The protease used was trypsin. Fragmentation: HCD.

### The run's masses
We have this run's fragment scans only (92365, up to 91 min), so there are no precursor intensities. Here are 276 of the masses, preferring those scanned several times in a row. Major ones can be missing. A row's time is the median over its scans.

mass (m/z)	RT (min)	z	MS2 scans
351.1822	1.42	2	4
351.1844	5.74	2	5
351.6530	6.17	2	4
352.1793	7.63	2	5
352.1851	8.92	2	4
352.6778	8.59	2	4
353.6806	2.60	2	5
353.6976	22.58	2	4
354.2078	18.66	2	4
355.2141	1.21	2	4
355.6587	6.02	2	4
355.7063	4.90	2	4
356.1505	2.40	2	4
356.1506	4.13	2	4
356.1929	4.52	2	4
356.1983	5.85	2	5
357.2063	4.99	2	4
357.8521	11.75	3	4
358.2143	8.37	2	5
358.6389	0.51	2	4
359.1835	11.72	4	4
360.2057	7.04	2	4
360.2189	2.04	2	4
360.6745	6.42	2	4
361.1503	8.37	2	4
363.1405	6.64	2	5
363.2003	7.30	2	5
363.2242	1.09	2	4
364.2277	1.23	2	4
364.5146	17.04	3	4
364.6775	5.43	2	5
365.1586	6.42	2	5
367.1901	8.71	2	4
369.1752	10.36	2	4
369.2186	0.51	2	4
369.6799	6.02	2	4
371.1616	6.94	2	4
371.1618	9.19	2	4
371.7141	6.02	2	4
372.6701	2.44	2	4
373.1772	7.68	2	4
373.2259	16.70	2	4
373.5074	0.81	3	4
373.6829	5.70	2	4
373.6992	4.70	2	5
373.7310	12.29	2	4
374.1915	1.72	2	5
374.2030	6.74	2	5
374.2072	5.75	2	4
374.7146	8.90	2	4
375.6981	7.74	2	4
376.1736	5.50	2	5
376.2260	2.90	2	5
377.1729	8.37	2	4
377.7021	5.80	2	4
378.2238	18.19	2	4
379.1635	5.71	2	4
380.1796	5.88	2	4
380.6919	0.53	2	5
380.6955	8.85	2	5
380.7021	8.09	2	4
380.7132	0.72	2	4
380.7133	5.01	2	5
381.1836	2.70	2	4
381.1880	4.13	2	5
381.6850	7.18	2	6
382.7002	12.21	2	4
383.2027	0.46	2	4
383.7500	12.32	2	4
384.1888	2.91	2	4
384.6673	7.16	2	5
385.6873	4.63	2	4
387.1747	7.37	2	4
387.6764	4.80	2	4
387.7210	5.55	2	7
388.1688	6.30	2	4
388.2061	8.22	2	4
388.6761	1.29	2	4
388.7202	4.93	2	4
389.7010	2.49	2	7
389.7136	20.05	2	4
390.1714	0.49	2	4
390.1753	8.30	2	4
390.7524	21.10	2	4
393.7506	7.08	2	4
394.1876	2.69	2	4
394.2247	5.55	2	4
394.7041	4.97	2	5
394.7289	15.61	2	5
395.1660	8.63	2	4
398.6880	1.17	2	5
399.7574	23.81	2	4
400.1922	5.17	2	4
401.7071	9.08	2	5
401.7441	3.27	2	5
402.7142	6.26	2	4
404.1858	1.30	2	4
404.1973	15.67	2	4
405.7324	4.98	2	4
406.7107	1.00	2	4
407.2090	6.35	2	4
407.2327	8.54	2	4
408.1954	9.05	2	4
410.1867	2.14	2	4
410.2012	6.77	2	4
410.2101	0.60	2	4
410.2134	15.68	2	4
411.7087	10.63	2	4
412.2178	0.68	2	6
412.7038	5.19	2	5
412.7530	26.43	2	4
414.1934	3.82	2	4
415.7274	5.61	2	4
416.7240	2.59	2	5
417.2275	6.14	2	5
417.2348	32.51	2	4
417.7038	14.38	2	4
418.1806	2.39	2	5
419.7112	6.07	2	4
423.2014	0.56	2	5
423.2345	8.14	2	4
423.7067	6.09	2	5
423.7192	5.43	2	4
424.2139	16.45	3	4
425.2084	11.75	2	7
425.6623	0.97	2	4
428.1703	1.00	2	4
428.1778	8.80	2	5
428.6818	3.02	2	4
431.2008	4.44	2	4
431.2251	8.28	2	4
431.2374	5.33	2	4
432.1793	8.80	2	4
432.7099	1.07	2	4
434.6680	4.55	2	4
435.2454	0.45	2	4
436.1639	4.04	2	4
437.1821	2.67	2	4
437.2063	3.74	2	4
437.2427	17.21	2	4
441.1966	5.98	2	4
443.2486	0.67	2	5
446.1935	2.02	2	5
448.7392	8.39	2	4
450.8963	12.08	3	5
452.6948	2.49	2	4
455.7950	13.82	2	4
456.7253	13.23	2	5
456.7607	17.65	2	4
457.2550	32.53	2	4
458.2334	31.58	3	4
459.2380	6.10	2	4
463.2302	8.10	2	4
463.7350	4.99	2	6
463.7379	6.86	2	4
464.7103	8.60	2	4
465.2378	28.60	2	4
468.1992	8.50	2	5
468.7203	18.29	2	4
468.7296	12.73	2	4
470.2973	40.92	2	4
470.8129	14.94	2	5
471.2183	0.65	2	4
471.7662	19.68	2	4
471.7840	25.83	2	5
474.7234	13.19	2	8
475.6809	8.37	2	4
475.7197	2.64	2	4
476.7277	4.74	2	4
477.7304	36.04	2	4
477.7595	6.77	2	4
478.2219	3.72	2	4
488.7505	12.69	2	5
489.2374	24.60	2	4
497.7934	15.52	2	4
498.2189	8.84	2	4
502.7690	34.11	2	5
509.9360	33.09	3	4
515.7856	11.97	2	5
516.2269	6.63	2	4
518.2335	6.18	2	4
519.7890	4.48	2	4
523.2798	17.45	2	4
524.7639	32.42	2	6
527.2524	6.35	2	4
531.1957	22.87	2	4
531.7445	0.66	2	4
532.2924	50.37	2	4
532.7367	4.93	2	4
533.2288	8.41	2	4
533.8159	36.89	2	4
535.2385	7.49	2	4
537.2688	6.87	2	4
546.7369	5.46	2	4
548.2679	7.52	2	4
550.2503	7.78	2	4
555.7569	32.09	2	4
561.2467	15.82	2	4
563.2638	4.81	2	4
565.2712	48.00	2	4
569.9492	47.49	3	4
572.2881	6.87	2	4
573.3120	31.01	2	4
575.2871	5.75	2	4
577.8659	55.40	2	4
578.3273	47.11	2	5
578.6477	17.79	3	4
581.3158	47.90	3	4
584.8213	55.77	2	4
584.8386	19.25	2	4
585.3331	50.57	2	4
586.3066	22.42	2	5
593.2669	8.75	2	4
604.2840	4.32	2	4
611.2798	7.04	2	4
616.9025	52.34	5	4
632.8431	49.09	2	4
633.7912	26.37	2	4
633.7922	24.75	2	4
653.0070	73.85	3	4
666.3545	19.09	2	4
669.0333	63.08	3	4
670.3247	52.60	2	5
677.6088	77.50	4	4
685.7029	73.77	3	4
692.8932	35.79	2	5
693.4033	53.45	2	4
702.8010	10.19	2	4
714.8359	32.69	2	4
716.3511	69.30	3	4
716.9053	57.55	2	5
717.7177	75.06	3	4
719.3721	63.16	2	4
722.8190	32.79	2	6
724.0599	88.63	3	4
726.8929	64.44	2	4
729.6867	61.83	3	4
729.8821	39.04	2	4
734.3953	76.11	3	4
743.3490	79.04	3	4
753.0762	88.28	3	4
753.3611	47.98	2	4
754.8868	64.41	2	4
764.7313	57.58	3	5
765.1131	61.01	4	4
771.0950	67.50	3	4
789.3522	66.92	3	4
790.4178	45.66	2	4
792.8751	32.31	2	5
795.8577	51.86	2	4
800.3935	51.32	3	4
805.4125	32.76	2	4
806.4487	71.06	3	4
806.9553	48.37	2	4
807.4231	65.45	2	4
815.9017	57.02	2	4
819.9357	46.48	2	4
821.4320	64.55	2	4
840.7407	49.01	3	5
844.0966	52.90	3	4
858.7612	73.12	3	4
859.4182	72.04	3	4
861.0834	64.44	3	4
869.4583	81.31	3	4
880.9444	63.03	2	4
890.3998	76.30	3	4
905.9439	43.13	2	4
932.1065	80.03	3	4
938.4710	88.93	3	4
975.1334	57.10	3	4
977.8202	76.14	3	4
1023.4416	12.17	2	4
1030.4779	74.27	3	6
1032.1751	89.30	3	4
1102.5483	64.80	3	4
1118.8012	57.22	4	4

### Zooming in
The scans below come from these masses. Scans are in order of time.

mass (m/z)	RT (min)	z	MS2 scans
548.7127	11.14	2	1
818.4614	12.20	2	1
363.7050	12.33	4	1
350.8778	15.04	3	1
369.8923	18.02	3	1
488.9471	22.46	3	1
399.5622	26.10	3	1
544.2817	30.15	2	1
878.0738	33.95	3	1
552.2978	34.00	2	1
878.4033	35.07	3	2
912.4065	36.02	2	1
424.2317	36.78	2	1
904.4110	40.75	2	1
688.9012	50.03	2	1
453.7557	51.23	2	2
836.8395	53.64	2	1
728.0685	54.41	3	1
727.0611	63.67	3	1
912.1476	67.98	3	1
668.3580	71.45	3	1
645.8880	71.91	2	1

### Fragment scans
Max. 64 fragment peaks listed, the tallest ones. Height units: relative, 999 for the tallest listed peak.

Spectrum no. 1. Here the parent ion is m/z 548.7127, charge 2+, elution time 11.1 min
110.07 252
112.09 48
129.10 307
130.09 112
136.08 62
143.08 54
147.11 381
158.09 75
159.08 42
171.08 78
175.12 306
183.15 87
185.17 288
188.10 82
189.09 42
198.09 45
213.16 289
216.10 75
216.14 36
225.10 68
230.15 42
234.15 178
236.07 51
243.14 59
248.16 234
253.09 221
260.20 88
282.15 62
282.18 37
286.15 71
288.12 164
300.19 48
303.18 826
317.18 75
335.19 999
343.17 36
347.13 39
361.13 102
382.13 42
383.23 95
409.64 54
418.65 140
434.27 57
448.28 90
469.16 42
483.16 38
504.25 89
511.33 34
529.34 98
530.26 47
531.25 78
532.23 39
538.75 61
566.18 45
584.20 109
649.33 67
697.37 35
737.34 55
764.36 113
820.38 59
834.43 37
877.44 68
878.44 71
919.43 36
Assignment: DHESDHDEL 99%
Fragment assignments: 110.07 -> imm(H), 225.10 -> a2, 243.14 -> y2-H2O, 253.09 -> b2, 361.13 -> b6(2+), 382.13 -> b3, 409.64 -> b7-H2O(2+), 418.65 -> b7(2+), 469.16 -> b4, 483.16 -> b8(2+), 566.18 -> b5-H2O, 584.20 -> b5

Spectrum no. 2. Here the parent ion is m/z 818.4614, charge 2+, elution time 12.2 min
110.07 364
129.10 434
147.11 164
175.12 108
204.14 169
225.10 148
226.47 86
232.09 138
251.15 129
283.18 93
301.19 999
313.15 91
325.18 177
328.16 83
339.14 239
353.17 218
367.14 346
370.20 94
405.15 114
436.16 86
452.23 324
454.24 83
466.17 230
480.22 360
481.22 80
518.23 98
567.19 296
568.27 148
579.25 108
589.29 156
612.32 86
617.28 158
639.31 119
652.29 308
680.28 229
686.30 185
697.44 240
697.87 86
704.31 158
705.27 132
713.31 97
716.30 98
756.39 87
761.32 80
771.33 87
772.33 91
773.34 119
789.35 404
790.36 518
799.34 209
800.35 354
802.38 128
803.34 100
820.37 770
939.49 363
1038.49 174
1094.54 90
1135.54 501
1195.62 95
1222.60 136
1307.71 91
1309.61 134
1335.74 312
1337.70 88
Assignment: KIAQGAKPGEGGQLPGK 80%; or something else 20%
Fragment assignments: 129.10 -> y1-H2O, 147.11 -> y1, 204.14 -> y2, 283.18 -> y3-H2O, 301.19 -> y3, 697.44 -> b7, 697.87 -> y15(2+), 939.49 -> y10, 1335.74 -> b14

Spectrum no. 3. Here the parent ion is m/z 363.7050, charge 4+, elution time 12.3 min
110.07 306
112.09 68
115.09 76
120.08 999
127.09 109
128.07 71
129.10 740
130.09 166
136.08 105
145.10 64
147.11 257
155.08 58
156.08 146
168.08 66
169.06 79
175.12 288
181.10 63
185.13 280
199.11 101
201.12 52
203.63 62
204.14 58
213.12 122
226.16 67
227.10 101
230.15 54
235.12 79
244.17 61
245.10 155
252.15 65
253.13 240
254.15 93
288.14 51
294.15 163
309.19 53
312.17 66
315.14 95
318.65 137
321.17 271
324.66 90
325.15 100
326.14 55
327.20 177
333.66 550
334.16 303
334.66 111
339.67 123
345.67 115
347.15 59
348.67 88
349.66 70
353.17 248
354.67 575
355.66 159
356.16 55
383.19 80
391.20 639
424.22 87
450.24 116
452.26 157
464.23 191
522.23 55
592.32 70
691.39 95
Assignment: not identified

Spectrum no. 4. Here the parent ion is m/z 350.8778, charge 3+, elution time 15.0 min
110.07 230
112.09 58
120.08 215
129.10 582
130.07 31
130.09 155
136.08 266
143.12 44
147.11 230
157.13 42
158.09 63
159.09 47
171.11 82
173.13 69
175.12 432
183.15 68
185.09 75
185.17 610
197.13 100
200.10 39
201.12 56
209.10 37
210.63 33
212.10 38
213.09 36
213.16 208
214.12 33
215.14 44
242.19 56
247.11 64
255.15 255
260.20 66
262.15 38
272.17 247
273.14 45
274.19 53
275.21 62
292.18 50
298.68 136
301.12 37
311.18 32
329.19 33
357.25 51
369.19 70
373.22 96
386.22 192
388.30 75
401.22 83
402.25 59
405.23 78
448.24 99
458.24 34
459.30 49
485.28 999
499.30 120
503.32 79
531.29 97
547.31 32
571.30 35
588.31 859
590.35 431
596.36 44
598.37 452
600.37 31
Assignment: RPGHVFPLK 90%
Fragment assignments: 110.07 -> imm(H), 112.09 -> imm(R-NH3), 120.08 -> imm(F), 129.10 -> y1-H2O, 130.09 -> y1-NH3, 147.11 -> y1, 242.19 -> y2-H2O, 260.20 -> y2, 311.18 -> b3, 357.25 -> y3, 448.24 -> b4, 547.31 -> b5

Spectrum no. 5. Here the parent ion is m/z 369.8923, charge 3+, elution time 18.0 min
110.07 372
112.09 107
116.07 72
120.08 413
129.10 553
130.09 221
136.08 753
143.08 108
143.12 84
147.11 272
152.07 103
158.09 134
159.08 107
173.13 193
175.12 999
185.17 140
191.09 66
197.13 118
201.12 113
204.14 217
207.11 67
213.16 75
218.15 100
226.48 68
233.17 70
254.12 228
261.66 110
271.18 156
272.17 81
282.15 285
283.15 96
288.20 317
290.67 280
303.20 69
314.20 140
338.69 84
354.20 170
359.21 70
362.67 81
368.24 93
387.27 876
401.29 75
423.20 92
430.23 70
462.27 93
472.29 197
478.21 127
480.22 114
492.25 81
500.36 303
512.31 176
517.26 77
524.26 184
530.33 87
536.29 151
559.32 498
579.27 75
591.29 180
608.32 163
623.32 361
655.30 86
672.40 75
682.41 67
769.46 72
Assignment: KHDNLIVLR 99%
Fragment assignments: 110.07 -> imm(H), 112.09 -> imm(R-NH3), 158.09 -> y1-NH3, 175.12 -> y1, 271.18 -> y2-NH3, 288.20 -> y2, 387.27 -> y3, 478.21 -> b4-NH3, 480.22 -> int. HDNL, 500.36 -> y4, 591.29 -> b5-NH3, 608.32 -> b5

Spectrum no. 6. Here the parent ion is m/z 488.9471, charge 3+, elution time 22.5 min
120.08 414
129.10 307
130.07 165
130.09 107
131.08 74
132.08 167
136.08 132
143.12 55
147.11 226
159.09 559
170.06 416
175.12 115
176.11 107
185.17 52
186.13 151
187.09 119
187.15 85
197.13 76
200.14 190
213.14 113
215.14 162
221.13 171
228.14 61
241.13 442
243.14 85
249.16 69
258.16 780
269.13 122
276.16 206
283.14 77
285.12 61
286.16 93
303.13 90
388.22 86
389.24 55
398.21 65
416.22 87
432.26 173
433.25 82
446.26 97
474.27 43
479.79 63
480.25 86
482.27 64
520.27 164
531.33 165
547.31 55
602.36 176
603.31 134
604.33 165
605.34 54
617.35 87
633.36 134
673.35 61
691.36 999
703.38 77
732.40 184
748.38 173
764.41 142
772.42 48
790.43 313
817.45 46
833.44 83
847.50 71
Assignment: KAPGGAPANVAVGISR 90%
Fragment assignments: 175.12 -> y1, 200.14 -> b2, 432.26 -> y4, 482.27 -> b6, 531.33 -> y5, 547.31 -> y12-H2O(2+), 602.36 -> y6, 764.41 -> b9
Probable second peptide in the scan: WVSGTGIEK (2+), giving 147.11 -> y1, 276.16 -> y2, 286.16 -> b2, 389.24 -> y3, 446.26 -> y4, 604.33 -> y6, 691.36 -> y7, 790.43 -> y8

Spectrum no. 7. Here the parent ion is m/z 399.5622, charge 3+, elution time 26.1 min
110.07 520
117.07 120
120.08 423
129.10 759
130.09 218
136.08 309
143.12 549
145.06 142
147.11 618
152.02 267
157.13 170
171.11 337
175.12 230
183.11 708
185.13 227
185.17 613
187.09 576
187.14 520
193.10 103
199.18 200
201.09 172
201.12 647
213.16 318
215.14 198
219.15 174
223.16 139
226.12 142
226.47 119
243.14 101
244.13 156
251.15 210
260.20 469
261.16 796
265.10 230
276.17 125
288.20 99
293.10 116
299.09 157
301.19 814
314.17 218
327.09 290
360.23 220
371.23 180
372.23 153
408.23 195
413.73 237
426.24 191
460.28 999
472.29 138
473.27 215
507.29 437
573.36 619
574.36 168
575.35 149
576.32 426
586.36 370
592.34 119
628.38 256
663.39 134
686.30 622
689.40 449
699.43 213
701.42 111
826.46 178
Assignment: SGLLHISNVTR 90%
Fragment assignments: 110.07 -> imm(H), 117.07 -> a2, 145.06 -> b2, 175.12 -> y1, 276.17 -> y2, 371.23 -> b4, 413.73 -> y7(2+), 576.32 -> y5, 689.40 -> y6, 826.46 -> y7

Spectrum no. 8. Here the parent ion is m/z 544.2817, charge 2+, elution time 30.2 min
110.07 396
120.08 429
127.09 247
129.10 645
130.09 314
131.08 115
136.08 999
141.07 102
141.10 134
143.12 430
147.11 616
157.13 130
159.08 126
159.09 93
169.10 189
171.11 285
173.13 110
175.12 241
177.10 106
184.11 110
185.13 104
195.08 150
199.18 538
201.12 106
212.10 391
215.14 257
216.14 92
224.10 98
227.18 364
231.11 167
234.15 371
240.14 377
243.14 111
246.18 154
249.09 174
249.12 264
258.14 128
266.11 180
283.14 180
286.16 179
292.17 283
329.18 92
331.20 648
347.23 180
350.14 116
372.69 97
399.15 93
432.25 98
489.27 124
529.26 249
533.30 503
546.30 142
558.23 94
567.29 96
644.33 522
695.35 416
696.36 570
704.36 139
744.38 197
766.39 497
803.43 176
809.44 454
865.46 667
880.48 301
Assignment: no peptide assigned

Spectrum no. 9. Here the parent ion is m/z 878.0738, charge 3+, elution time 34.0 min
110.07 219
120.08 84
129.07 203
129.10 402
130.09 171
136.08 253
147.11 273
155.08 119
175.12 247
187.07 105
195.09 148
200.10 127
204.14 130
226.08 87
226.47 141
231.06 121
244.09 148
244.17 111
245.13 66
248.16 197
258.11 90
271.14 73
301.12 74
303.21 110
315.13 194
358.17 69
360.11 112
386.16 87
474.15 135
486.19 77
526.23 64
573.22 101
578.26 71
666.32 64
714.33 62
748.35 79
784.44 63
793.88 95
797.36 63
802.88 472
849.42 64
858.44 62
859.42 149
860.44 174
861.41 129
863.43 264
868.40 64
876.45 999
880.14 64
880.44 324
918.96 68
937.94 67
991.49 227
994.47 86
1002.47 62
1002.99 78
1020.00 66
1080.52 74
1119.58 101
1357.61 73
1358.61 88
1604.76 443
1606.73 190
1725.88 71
Assignment: GAADASGVENGVPESGDKPVEMATDTK 99%
Fragment assignments: 129.07 -> b2, 129.10 -> y1-H2O, 130.09 -> y1-NH3, 147.11 -> y1, 200.10 -> b3, 248.16 -> y2, 258.11 -> int. AAD, 271.14 -> int. NGV, 301.12 -> int. ENG, 315.13 -> b4, 486.19 -> int. PESGD, 666.32 -> y6, 793.88 -> y15-H2O(2+), 802.88 -> y15(2+), 937.94 -> y18(2+), 991.49 -> y9, 1002.47 -> y19(2+), 1080.52 -> y21(2+), 1119.58 -> y10, 1604.76 -> y15

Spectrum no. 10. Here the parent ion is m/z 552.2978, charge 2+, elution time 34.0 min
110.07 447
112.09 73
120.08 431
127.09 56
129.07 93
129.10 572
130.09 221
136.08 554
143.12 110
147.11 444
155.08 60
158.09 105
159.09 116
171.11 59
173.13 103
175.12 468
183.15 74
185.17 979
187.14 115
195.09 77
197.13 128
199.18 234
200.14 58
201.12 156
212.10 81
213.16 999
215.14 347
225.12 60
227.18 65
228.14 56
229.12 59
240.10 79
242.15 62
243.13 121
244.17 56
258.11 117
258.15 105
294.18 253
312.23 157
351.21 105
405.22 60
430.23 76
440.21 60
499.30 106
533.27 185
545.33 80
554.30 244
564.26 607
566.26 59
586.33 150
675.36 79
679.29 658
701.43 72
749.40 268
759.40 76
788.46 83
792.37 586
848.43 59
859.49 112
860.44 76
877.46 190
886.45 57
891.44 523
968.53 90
Assignment: VLVIDGGGSMR 99%
Fragment assignments: 112.09 -> imm(R-NH3), 158.09 -> y1-NH3, 175.12 -> y1, 185.17 -> a2, 213.16 -> b2, 312.23 -> b3, 564.26 -> y6, 679.29 -> y7, 792.37 -> y8, 891.44 -> y9

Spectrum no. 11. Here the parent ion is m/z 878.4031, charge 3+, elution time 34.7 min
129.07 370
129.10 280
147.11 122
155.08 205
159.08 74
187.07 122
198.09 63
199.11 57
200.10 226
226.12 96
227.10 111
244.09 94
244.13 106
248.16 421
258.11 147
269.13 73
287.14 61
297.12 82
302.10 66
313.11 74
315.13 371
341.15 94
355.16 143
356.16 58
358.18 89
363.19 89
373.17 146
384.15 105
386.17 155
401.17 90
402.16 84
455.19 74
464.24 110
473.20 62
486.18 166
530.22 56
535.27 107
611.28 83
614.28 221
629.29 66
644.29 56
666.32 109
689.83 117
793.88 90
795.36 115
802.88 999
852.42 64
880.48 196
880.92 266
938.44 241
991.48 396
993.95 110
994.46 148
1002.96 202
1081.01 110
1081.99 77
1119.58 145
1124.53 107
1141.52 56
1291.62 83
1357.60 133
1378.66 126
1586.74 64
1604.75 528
Against scan 9, this peptide measures about 0.99 Da heavier. The peaks in common include scan 9's b4, y1, y2, y6, y9, y10, y15 and y15(2+). Shifted by that mass, divided by the ion's charge: that scan's y18(2+) to 938.44, y19(2+) to 1002.96, y21(2+) to 1081.01.
Assignment: GAADASGVEN[+0.9840]GVPESGDKPVEMATDTK 99%
Fragment assignments: 129.07 -> b2, 129.10 -> y1-H2O, 147.11 -> y1, 159.08 -> int. AS, 187.07 -> int. AD, 199.11 -> int. PE-CO, 200.10 -> b3, 227.10 -> int. PE, 244.13 -> int. DK, 248.16 -> y2, 258.11 -> int. AAD, 287.14 -> a4, 297.12 -> b4-H2O, 302.10 -> int. EN[+0.9840]G, 315.13 -> b4, 358.18 -> a5, 363.19 -> y3, 373.17 -> int. SGVE, 386.17 -> b5, 401.17 -> int. GVEN[+0.9840], 455.19 -> b6-H2O, 464.24 -> y4, 473.20 -> b6, 486.18 -> int. PESGD, 535.27 -> y5, 611.28 -> b8-H2O, 614.28 -> int. PESGDK, 629.29 -> b8, 666.32 -> y6, 689.83 -> y13(2+), 793.88 -> y15-H2O(2+), 795.36 -> y7, 802.88 -> y15(2+), 852.42 -> y16(2+), 880.92 -> y17(2+), 938.44 -> y18(2+), 991.48 -> y9, 993.95 -> y19-H2O(2+), 994.46 -> y19-H2O(2+) isotope, 1002.96 -> y19(2+), 1081.01 -> y21(2+), 1119.58 -> y10, 1124.53 -> y22(2+), 1291.62 -> y12, 1378.66 -> y13, 1586.74 -> y15-H2O, 1604.75 -> y15

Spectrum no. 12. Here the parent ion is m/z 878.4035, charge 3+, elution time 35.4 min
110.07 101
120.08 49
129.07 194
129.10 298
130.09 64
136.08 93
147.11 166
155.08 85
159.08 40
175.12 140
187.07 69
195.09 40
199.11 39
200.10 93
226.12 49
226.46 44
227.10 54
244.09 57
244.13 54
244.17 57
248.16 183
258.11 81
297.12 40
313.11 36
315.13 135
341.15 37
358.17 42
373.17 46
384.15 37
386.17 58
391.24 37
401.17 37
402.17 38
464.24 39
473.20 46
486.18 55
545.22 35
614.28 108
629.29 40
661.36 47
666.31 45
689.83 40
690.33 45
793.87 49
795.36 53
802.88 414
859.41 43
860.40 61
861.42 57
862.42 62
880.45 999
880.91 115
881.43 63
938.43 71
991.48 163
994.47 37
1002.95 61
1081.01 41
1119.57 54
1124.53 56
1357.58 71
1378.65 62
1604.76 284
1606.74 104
The same precursor as scan 11. The peaks in common include scan 11's y13, y13(2+), y15, y15(2+), y18(2+), y19(2+), y21(2+) and y22(2+).
Assignment: GAADASGVEN[+0.9840]GVPESGDKPVEMATDTK 90%
Fragment assignments: 129.07 -> b2, 129.10 -> y1-H2O, 130.09 -> y1-NH3, 147.11 -> y1, 159.08 -> int. AS, 187.07 -> int. AD, 199.11 -> int. PE-CO, 200.10 -> b3, 227.10 -> int. PE, 244.13 -> int. DK, 248.16 -> y2, 258.11 -> int. AAD, 297.12 -> b4-H2O, 315.13 -> b4, 373.17 -> int. SGVE, 386.17 -> b5, 401.17 -> int. GVEN[+0.9840], 464.24 -> y4, 473.20 -> b6, 486.18 -> int. PESGD, 614.28 -> int. PESGDK, 629.29 -> b8, 666.31 -> y6, 689.83 -> y13(2+), 690.33 -> y13(2+) isotope, 793.87 -> y15-H2O(2+), 795.36 -> y7, 802.88 -> y15(2+), 938.43 -> y18(2+), 991.48 -> y9, 1002.95 -> y19(2+), 1081.01 -> y21(2+), 1119.57 -> y10, 1124.53 -> y22(2+), 1378.65 -> y13, 1604.76 -> y15

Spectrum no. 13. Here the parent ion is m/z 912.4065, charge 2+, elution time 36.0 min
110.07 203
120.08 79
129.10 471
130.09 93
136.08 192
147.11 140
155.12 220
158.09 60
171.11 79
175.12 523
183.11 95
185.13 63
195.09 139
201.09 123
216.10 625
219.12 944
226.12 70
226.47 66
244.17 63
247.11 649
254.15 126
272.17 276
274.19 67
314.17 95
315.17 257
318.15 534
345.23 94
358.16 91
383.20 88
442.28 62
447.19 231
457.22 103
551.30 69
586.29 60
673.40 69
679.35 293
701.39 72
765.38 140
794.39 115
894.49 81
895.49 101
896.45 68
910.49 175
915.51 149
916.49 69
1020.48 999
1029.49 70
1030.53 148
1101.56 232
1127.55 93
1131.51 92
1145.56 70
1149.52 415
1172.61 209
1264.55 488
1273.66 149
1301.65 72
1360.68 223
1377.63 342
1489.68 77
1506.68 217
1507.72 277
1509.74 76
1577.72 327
Assignment: M[+15.9949]VAELDEPEDQNYVR 99%
Fragment assignments: 136.08 -> imm(Y), 158.09 -> y1-NH3, 171.11 -> int. VA, 175.12 -> y1, 183.11 -> b2-CH4SO, 201.09 -> int. AE, 219.12 -> a2, 247.11 -> b2, 254.15 -> b3-CH4SO, 274.19 -> y2, 314.17 -> int. AEL, 318.15 -> b3, 383.20 -> b4-CH4SO, 447.19 -> b4, 551.30 -> y4, 679.35 -> y5, 794.39 -> y6, 1020.48 -> y8, 1131.51 -> y9-H2O, 1149.52 -> y9, 1264.55 -> y10, 1377.63 -> y11, 1506.68 -> y12, 1577.72 -> y13

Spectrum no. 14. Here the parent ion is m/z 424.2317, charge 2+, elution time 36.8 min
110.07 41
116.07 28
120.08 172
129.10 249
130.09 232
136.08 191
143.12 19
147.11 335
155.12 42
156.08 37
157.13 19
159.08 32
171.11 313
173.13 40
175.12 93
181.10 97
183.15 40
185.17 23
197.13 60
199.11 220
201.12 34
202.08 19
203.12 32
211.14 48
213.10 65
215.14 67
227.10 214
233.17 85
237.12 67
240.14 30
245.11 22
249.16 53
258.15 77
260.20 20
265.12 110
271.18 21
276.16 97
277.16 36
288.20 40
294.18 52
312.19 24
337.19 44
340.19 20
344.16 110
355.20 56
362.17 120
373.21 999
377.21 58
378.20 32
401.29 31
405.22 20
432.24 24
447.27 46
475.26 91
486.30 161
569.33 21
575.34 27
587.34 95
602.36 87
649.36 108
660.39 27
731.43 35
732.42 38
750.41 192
Assignment: PTYLPEK 99%
Fragment assignments: 129.10 -> y1-H2O, 130.09 -> y1-NH3, 136.08 -> imm(Y), 147.11 -> y1, 171.11 -> a2, 181.10 -> b2-H2O, 183.15 -> int. LP-CO, 199.11 -> b2, 211.14 -> int. LP, 227.10 -> int. PE, 237.12 -> int. TY-CO, 249.16 -> int. YL-CO, 258.15 -> y2-H2O, 265.12 -> int. TY, 276.16 -> y2, 277.16 -> int. YL, 340.19 -> int. LPE, 344.16 -> b3-H2O, 355.20 -> y3-H2O, 362.17 -> b3, 373.21 -> y3, 378.20 -> int. TYL, 447.27 -> a4, 475.26 -> b4, 486.30 -> y4, 649.36 -> y5, 750.41 -> y6

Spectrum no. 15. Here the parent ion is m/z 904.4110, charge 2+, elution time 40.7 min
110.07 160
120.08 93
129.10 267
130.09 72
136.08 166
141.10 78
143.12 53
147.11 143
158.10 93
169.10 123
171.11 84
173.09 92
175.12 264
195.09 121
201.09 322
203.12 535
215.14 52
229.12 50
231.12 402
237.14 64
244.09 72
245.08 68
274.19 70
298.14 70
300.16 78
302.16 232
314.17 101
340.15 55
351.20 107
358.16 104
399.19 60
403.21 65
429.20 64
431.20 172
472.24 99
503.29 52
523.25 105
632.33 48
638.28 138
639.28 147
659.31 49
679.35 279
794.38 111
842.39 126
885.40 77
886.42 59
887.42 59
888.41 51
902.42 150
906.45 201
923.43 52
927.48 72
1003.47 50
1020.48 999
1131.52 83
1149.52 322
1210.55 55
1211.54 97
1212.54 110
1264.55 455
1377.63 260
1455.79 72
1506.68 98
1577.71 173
Relative to scan 13, the neutral mass is about 15.99 Da lighter. Shared peaks include that scan's y5, y6, y8, y9, y10, y11, y12 and y13. Shifted by that mass: scan 13's b2 to 231.12, b3 to 302.16, b4 to 431.20.
Assignment: MVAELDEPEDQNYVR 99%
Fragment assignments: 136.08 -> imm(Y), 143.12 -> int. VA-CO, 171.11 -> int. VA, 173.09 -> int. AE-CO, 175.12 -> y1, 201.09 -> int. AE, 203.12 -> a2, 229.12 -> int. LD, 231.12 -> b2, 244.09 -> int. DQ, 245.08 -> int. DE, 274.19 -> y2, 300.16 -> int. VAE, 302.16 -> b3, 314.17 -> int. AEL, 429.20 -> int. AELD, 431.20 -> b4, 659.31 -> b6, 679.35 -> y5, 794.38 -> y6, 885.40 -> b8, 923.43 -> y7, 1020.48 -> y8, 1131.52 -> y9-H2O, 1149.52 -> y9, 1264.55 -> y10, 1377.63 -> y11, 1506.68 -> y12, 1577.71 -> y13

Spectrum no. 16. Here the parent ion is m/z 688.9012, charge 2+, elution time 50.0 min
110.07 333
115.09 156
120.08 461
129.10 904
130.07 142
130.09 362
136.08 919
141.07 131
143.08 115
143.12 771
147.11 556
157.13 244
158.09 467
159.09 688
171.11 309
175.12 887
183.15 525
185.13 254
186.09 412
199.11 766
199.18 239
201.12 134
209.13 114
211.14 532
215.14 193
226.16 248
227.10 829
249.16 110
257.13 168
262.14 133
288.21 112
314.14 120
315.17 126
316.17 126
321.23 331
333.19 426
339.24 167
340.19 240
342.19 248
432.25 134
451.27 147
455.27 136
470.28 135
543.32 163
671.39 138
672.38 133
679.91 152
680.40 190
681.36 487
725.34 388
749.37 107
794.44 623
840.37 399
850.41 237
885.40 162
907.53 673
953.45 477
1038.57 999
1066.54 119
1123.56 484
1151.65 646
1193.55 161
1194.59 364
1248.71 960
Assignment: KPLMLITEYLR 99%
Fragment assignments: 136.08 -> imm(Y), 158.09 -> y1-NH3, 175.12 -> y1, 209.13 -> b2-NH3, 226.16 -> b2, 288.21 -> y2, 321.23 -> b3-H2O, 339.24 -> b3, 342.19 -> int. PLM, 451.27 -> y3, 455.27 -> int. PLML, 470.28 -> b4, 679.91 -> prec-H2O(2+), 680.40 -> prec-H2O(2+) isotope, 681.36 -> y5, 794.44 -> y6, 907.53 -> y7, 1038.57 -> y8, 1151.65 -> y9, 1248.71 -> y10

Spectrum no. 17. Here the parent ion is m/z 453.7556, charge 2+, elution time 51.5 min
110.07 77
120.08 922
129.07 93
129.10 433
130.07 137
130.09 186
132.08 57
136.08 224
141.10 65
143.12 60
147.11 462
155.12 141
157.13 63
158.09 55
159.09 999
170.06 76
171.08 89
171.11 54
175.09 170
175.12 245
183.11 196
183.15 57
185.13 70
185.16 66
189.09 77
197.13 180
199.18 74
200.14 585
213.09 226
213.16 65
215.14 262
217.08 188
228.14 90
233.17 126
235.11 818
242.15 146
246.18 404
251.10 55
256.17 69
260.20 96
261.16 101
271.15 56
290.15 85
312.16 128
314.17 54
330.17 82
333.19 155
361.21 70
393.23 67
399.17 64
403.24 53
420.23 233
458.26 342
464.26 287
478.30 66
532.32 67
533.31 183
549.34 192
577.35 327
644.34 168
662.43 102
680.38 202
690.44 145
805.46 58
Assignment: ESLIAAFR 95%
Fragment assignments: 120.08 -> imm(F), 158.09 -> y1-NH3, 175.12 -> y1, 189.09 -> a2, 217.08 -> b2, 290.15 -> int. AAF, 312.16 -> b3-H2O, 330.17 -> b3, 393.23 -> y3, 403.24 -> int. IAAF, 464.26 -> y4, 577.35 -> y5, 690.44 -> y6

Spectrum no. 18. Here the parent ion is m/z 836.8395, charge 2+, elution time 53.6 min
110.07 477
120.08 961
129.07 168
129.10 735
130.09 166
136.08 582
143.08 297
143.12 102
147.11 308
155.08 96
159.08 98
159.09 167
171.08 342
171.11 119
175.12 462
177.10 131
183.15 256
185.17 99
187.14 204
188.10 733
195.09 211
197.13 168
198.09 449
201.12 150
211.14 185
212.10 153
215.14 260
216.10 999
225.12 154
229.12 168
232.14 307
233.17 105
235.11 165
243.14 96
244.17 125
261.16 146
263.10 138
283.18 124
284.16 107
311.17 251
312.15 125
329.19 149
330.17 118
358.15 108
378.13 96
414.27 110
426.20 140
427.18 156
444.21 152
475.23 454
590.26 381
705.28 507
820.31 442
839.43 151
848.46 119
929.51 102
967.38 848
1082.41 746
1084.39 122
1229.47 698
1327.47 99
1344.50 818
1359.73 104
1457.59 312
Assignment: NTLDFDFDDDNEGR 99%
Fragment assignments: 120.08 -> imm(F), 175.12 -> y1, 187.14 -> int. TL-CO, 188.10 -> a2, 197.13 -> int. TL-H2O, 198.09 -> b2-H2O, 201.12 -> int. LD-CO, 215.14 -> int. TL, 216.10 -> b2, 229.12 -> int. LD, 232.14 -> y2, 235.11 -> int. DF-CO, 263.10 -> int. DF, 311.17 -> b3-H2O, 312.15 -> b3-NH3, 329.19 -> b3, 330.17 -> int. TLD, 378.13 -> int. DFD, 426.20 -> b4-H2O, 427.18 -> b4-NH3, 444.21 -> b4, 475.23 -> y4, 590.26 -> y5, 705.28 -> y6, 820.31 -> y7, 967.38 -> y8, 1082.41 -> y9, 1229.47 -> y10, 1327.47 -> y11-NH3, 1344.50 -> y11, 1457.59 -> y12

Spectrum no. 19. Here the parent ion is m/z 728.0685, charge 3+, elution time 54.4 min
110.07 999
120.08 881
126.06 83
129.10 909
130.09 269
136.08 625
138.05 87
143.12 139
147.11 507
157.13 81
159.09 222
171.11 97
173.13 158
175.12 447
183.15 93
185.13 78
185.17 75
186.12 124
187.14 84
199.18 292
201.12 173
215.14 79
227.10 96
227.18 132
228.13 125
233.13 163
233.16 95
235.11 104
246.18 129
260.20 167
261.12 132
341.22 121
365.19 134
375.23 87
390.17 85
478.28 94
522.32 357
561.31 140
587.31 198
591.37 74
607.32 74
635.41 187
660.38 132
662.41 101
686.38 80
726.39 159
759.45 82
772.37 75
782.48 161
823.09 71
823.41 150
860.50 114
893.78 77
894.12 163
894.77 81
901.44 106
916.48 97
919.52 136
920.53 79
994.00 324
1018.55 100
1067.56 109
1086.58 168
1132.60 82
Assignment: VQHILASTSLNGTTVVWDLK 99%
Fragment assignments: 110.07 -> imm(H), 129.10 -> y1-H2O, 130.09 -> y1-NH3, 147.11 -> y1, 159.09 -> imm(W), 228.13 -> b2, 260.20 -> y2, 365.19 -> b3, 375.23 -> y3, 478.28 -> b4, 561.31 -> y4, 591.37 -> b5, 660.38 -> y5, 662.41 -> b6, 759.45 -> y6, 860.50 -> y7, 919.52 -> b9-H2O, 1018.55 -> y9, 1132.60 -> y10

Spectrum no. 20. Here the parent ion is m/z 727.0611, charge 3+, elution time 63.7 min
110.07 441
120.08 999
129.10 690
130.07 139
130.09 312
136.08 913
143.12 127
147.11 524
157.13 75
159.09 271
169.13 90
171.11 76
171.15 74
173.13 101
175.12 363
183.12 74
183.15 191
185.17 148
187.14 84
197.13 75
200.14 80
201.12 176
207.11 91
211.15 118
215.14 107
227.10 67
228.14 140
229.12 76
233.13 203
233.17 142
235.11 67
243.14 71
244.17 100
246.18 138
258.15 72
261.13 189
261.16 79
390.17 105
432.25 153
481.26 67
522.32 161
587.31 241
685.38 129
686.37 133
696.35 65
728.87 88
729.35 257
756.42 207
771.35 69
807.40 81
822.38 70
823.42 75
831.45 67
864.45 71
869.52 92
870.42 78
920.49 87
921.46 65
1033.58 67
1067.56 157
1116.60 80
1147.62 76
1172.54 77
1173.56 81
Assignment: VPHSGLSEILNYLAYPIHR 98%
Fragment assignments: 110.07 -> imm(H), 136.08 -> imm(Y), 169.13 -> a2, 175.12 -> y1, 197.13 -> b2, 258.15 -> int. SGL, 522.32 -> y4, 685.38 -> y5, 756.42 -> y6, 807.40 -> b8, 920.49 -> b9, 1033.58 -> b10, 1147.62 -> b11

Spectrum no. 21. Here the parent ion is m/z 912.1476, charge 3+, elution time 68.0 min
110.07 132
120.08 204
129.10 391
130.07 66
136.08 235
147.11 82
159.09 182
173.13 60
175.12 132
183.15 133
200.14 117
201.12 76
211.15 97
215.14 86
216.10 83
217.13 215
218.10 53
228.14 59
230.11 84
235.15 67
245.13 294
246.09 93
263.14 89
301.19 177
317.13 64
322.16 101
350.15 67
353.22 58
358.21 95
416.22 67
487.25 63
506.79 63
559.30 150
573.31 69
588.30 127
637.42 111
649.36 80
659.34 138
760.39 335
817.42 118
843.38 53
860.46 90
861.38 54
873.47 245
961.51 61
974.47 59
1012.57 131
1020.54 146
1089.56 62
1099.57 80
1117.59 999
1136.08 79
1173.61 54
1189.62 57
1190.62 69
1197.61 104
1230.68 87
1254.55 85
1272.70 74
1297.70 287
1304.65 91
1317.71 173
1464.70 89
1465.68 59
Assignment: AKMELSSLTQTNISLPFITATADGPK 99%
Fragment assignments: 120.08 -> imm(F), 129.10 -> y1-H2O, 147.11 -> y1, 173.13 -> int. LS-CO, 183.15 -> int. LP-CO, 200.14 -> b2, 201.12 -> int. LS, 211.15 -> int. LP, 215.14 -> int. LT, 216.10 -> int. TN, 217.13 -> int. PF-CO, 228.14 -> int. NI, 230.11 -> int. TQ, 245.13 -> int. PF, 301.19 -> y3, 358.21 -> int. LPF, 416.22 -> y4, 487.25 -> y5, 559.30 -> y11(2+), 573.31 -> b5, 588.30 -> y6, 659.34 -> y7, 760.39 -> y8, 860.46 -> b8, 873.47 -> y9, 961.51 -> b9, 1020.54 -> y10, 1089.56 -> b10, 1117.59 -> y11, 1190.62 -> b11, 1230.68 -> y12, 1304.65 -> b12, 1317.71 -> y13

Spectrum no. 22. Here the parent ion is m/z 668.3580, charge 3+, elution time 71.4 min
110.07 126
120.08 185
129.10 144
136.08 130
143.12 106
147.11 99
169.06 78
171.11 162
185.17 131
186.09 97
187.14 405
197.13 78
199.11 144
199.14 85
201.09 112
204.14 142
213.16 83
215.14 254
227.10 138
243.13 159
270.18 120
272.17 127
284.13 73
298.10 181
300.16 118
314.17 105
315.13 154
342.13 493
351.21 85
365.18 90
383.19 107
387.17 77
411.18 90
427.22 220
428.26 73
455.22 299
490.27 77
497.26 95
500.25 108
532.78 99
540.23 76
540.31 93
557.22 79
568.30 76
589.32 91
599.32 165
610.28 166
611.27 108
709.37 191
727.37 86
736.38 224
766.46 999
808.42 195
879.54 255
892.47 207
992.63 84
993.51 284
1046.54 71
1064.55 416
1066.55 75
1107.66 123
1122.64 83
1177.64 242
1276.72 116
Assignment: QGEIEAVVIATGVHTFFGK 50%; or QGELEAVVIATGVHTFFGK 50%
These differ only by I and L, which have the same mass.
Fragment assignments (best match): 110.07 -> imm(H), 120.08 -> imm(F), 129.10 -> y1-H2O, 147.11 -> y1, 169.06 -> b2-NH3, 186.09 -> b2, 204.14 -> y2, 270.18 -> int. AVV, 298.10 -> b3-NH3, 300.16 -> int. GEI, 314.17 -> int. IEA, 315.13 -> b3, 351.21 -> y3, 497.26 -> y9(2+), 532.78 -> y10(2+), 540.23 -> b5-NH3, 589.32 -> y11(2+), 599.32 -> y5, 610.28 -> b6-H2O, 611.27 -> b6-NH3, 727.37 -> b7, 736.38 -> y6, 808.42 -> b8-H2O, 892.47 -> y8, 993.51 -> y9, 1046.54 -> y10-H2O, 1064.55 -> y10, 1177.64 -> y11, 1276.72 -> y12

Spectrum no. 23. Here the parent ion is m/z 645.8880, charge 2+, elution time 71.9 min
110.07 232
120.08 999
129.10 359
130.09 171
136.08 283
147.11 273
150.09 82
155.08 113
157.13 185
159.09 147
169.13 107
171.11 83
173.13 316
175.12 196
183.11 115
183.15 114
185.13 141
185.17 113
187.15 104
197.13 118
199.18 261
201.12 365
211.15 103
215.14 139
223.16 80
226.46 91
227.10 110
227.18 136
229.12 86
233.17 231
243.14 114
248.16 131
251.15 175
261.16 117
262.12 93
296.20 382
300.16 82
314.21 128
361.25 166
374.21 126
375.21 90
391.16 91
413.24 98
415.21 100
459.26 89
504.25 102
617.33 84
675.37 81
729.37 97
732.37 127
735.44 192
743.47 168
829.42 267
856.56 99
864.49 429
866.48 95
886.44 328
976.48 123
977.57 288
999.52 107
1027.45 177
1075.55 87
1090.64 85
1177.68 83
Assignment: LSLLEFNILTK 99%
Fragment assignments: 120.08 -> imm(F), 129.10 -> y1-H2O, 130.09 -> y1-NH3, 147.11 -> y1, 173.13 -> a2, 183.11 -> b2-H2O, 201.12 -> b2, 248.16 -> y2, 296.20 -> b3-H2O, 314.21 -> b3, 361.25 -> y3, 375.21 -> int. FNI, 391.16 -> int. EFN, 504.25 -> int. LEFN, 735.44 -> y6, 864.49 -> y7, 977.57 -> y8, 1090.64 -> y9, 1177.68 -> y10

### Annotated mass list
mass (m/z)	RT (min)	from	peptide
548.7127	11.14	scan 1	DHESDHDEL
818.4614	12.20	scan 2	KIAQGAKPGEGGQLPGK (uncertain)
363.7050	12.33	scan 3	unassigned
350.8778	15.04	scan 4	RPGHVFPLK
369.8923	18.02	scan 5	KHDNLIVLR
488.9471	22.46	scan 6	KAPGGAPANVAVGISR
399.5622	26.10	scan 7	SGLLHISNVTR
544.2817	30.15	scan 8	unassigned
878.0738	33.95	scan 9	GAADASGVENGVPESGDKPVEMATDTK
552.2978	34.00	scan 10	VLVIDGGGSMR
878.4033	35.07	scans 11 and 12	GAADASGVEN[+0.9840]GVPESGDKPVEMATDTK
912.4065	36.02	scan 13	M[+15.9949]VAELDEPEDQNYVR
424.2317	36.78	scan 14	PTYLPEK
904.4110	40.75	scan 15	MVAELDEPEDQNYVR
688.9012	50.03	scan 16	KPLMLITEYLR
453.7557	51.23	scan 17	ESLIAAFR
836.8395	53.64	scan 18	NTLDFDFDDDNEGR
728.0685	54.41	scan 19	VQHILASTSLNGTTVVWDLK
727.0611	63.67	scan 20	VPHSGLSEILNYLAYPIHR
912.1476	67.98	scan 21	AKMELSSLTQTNISLPFITATADGPK
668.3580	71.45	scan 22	QGEIEAVVIATGVHTFFGK (I or L uncertain)
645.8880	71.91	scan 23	LSLLEFNILTK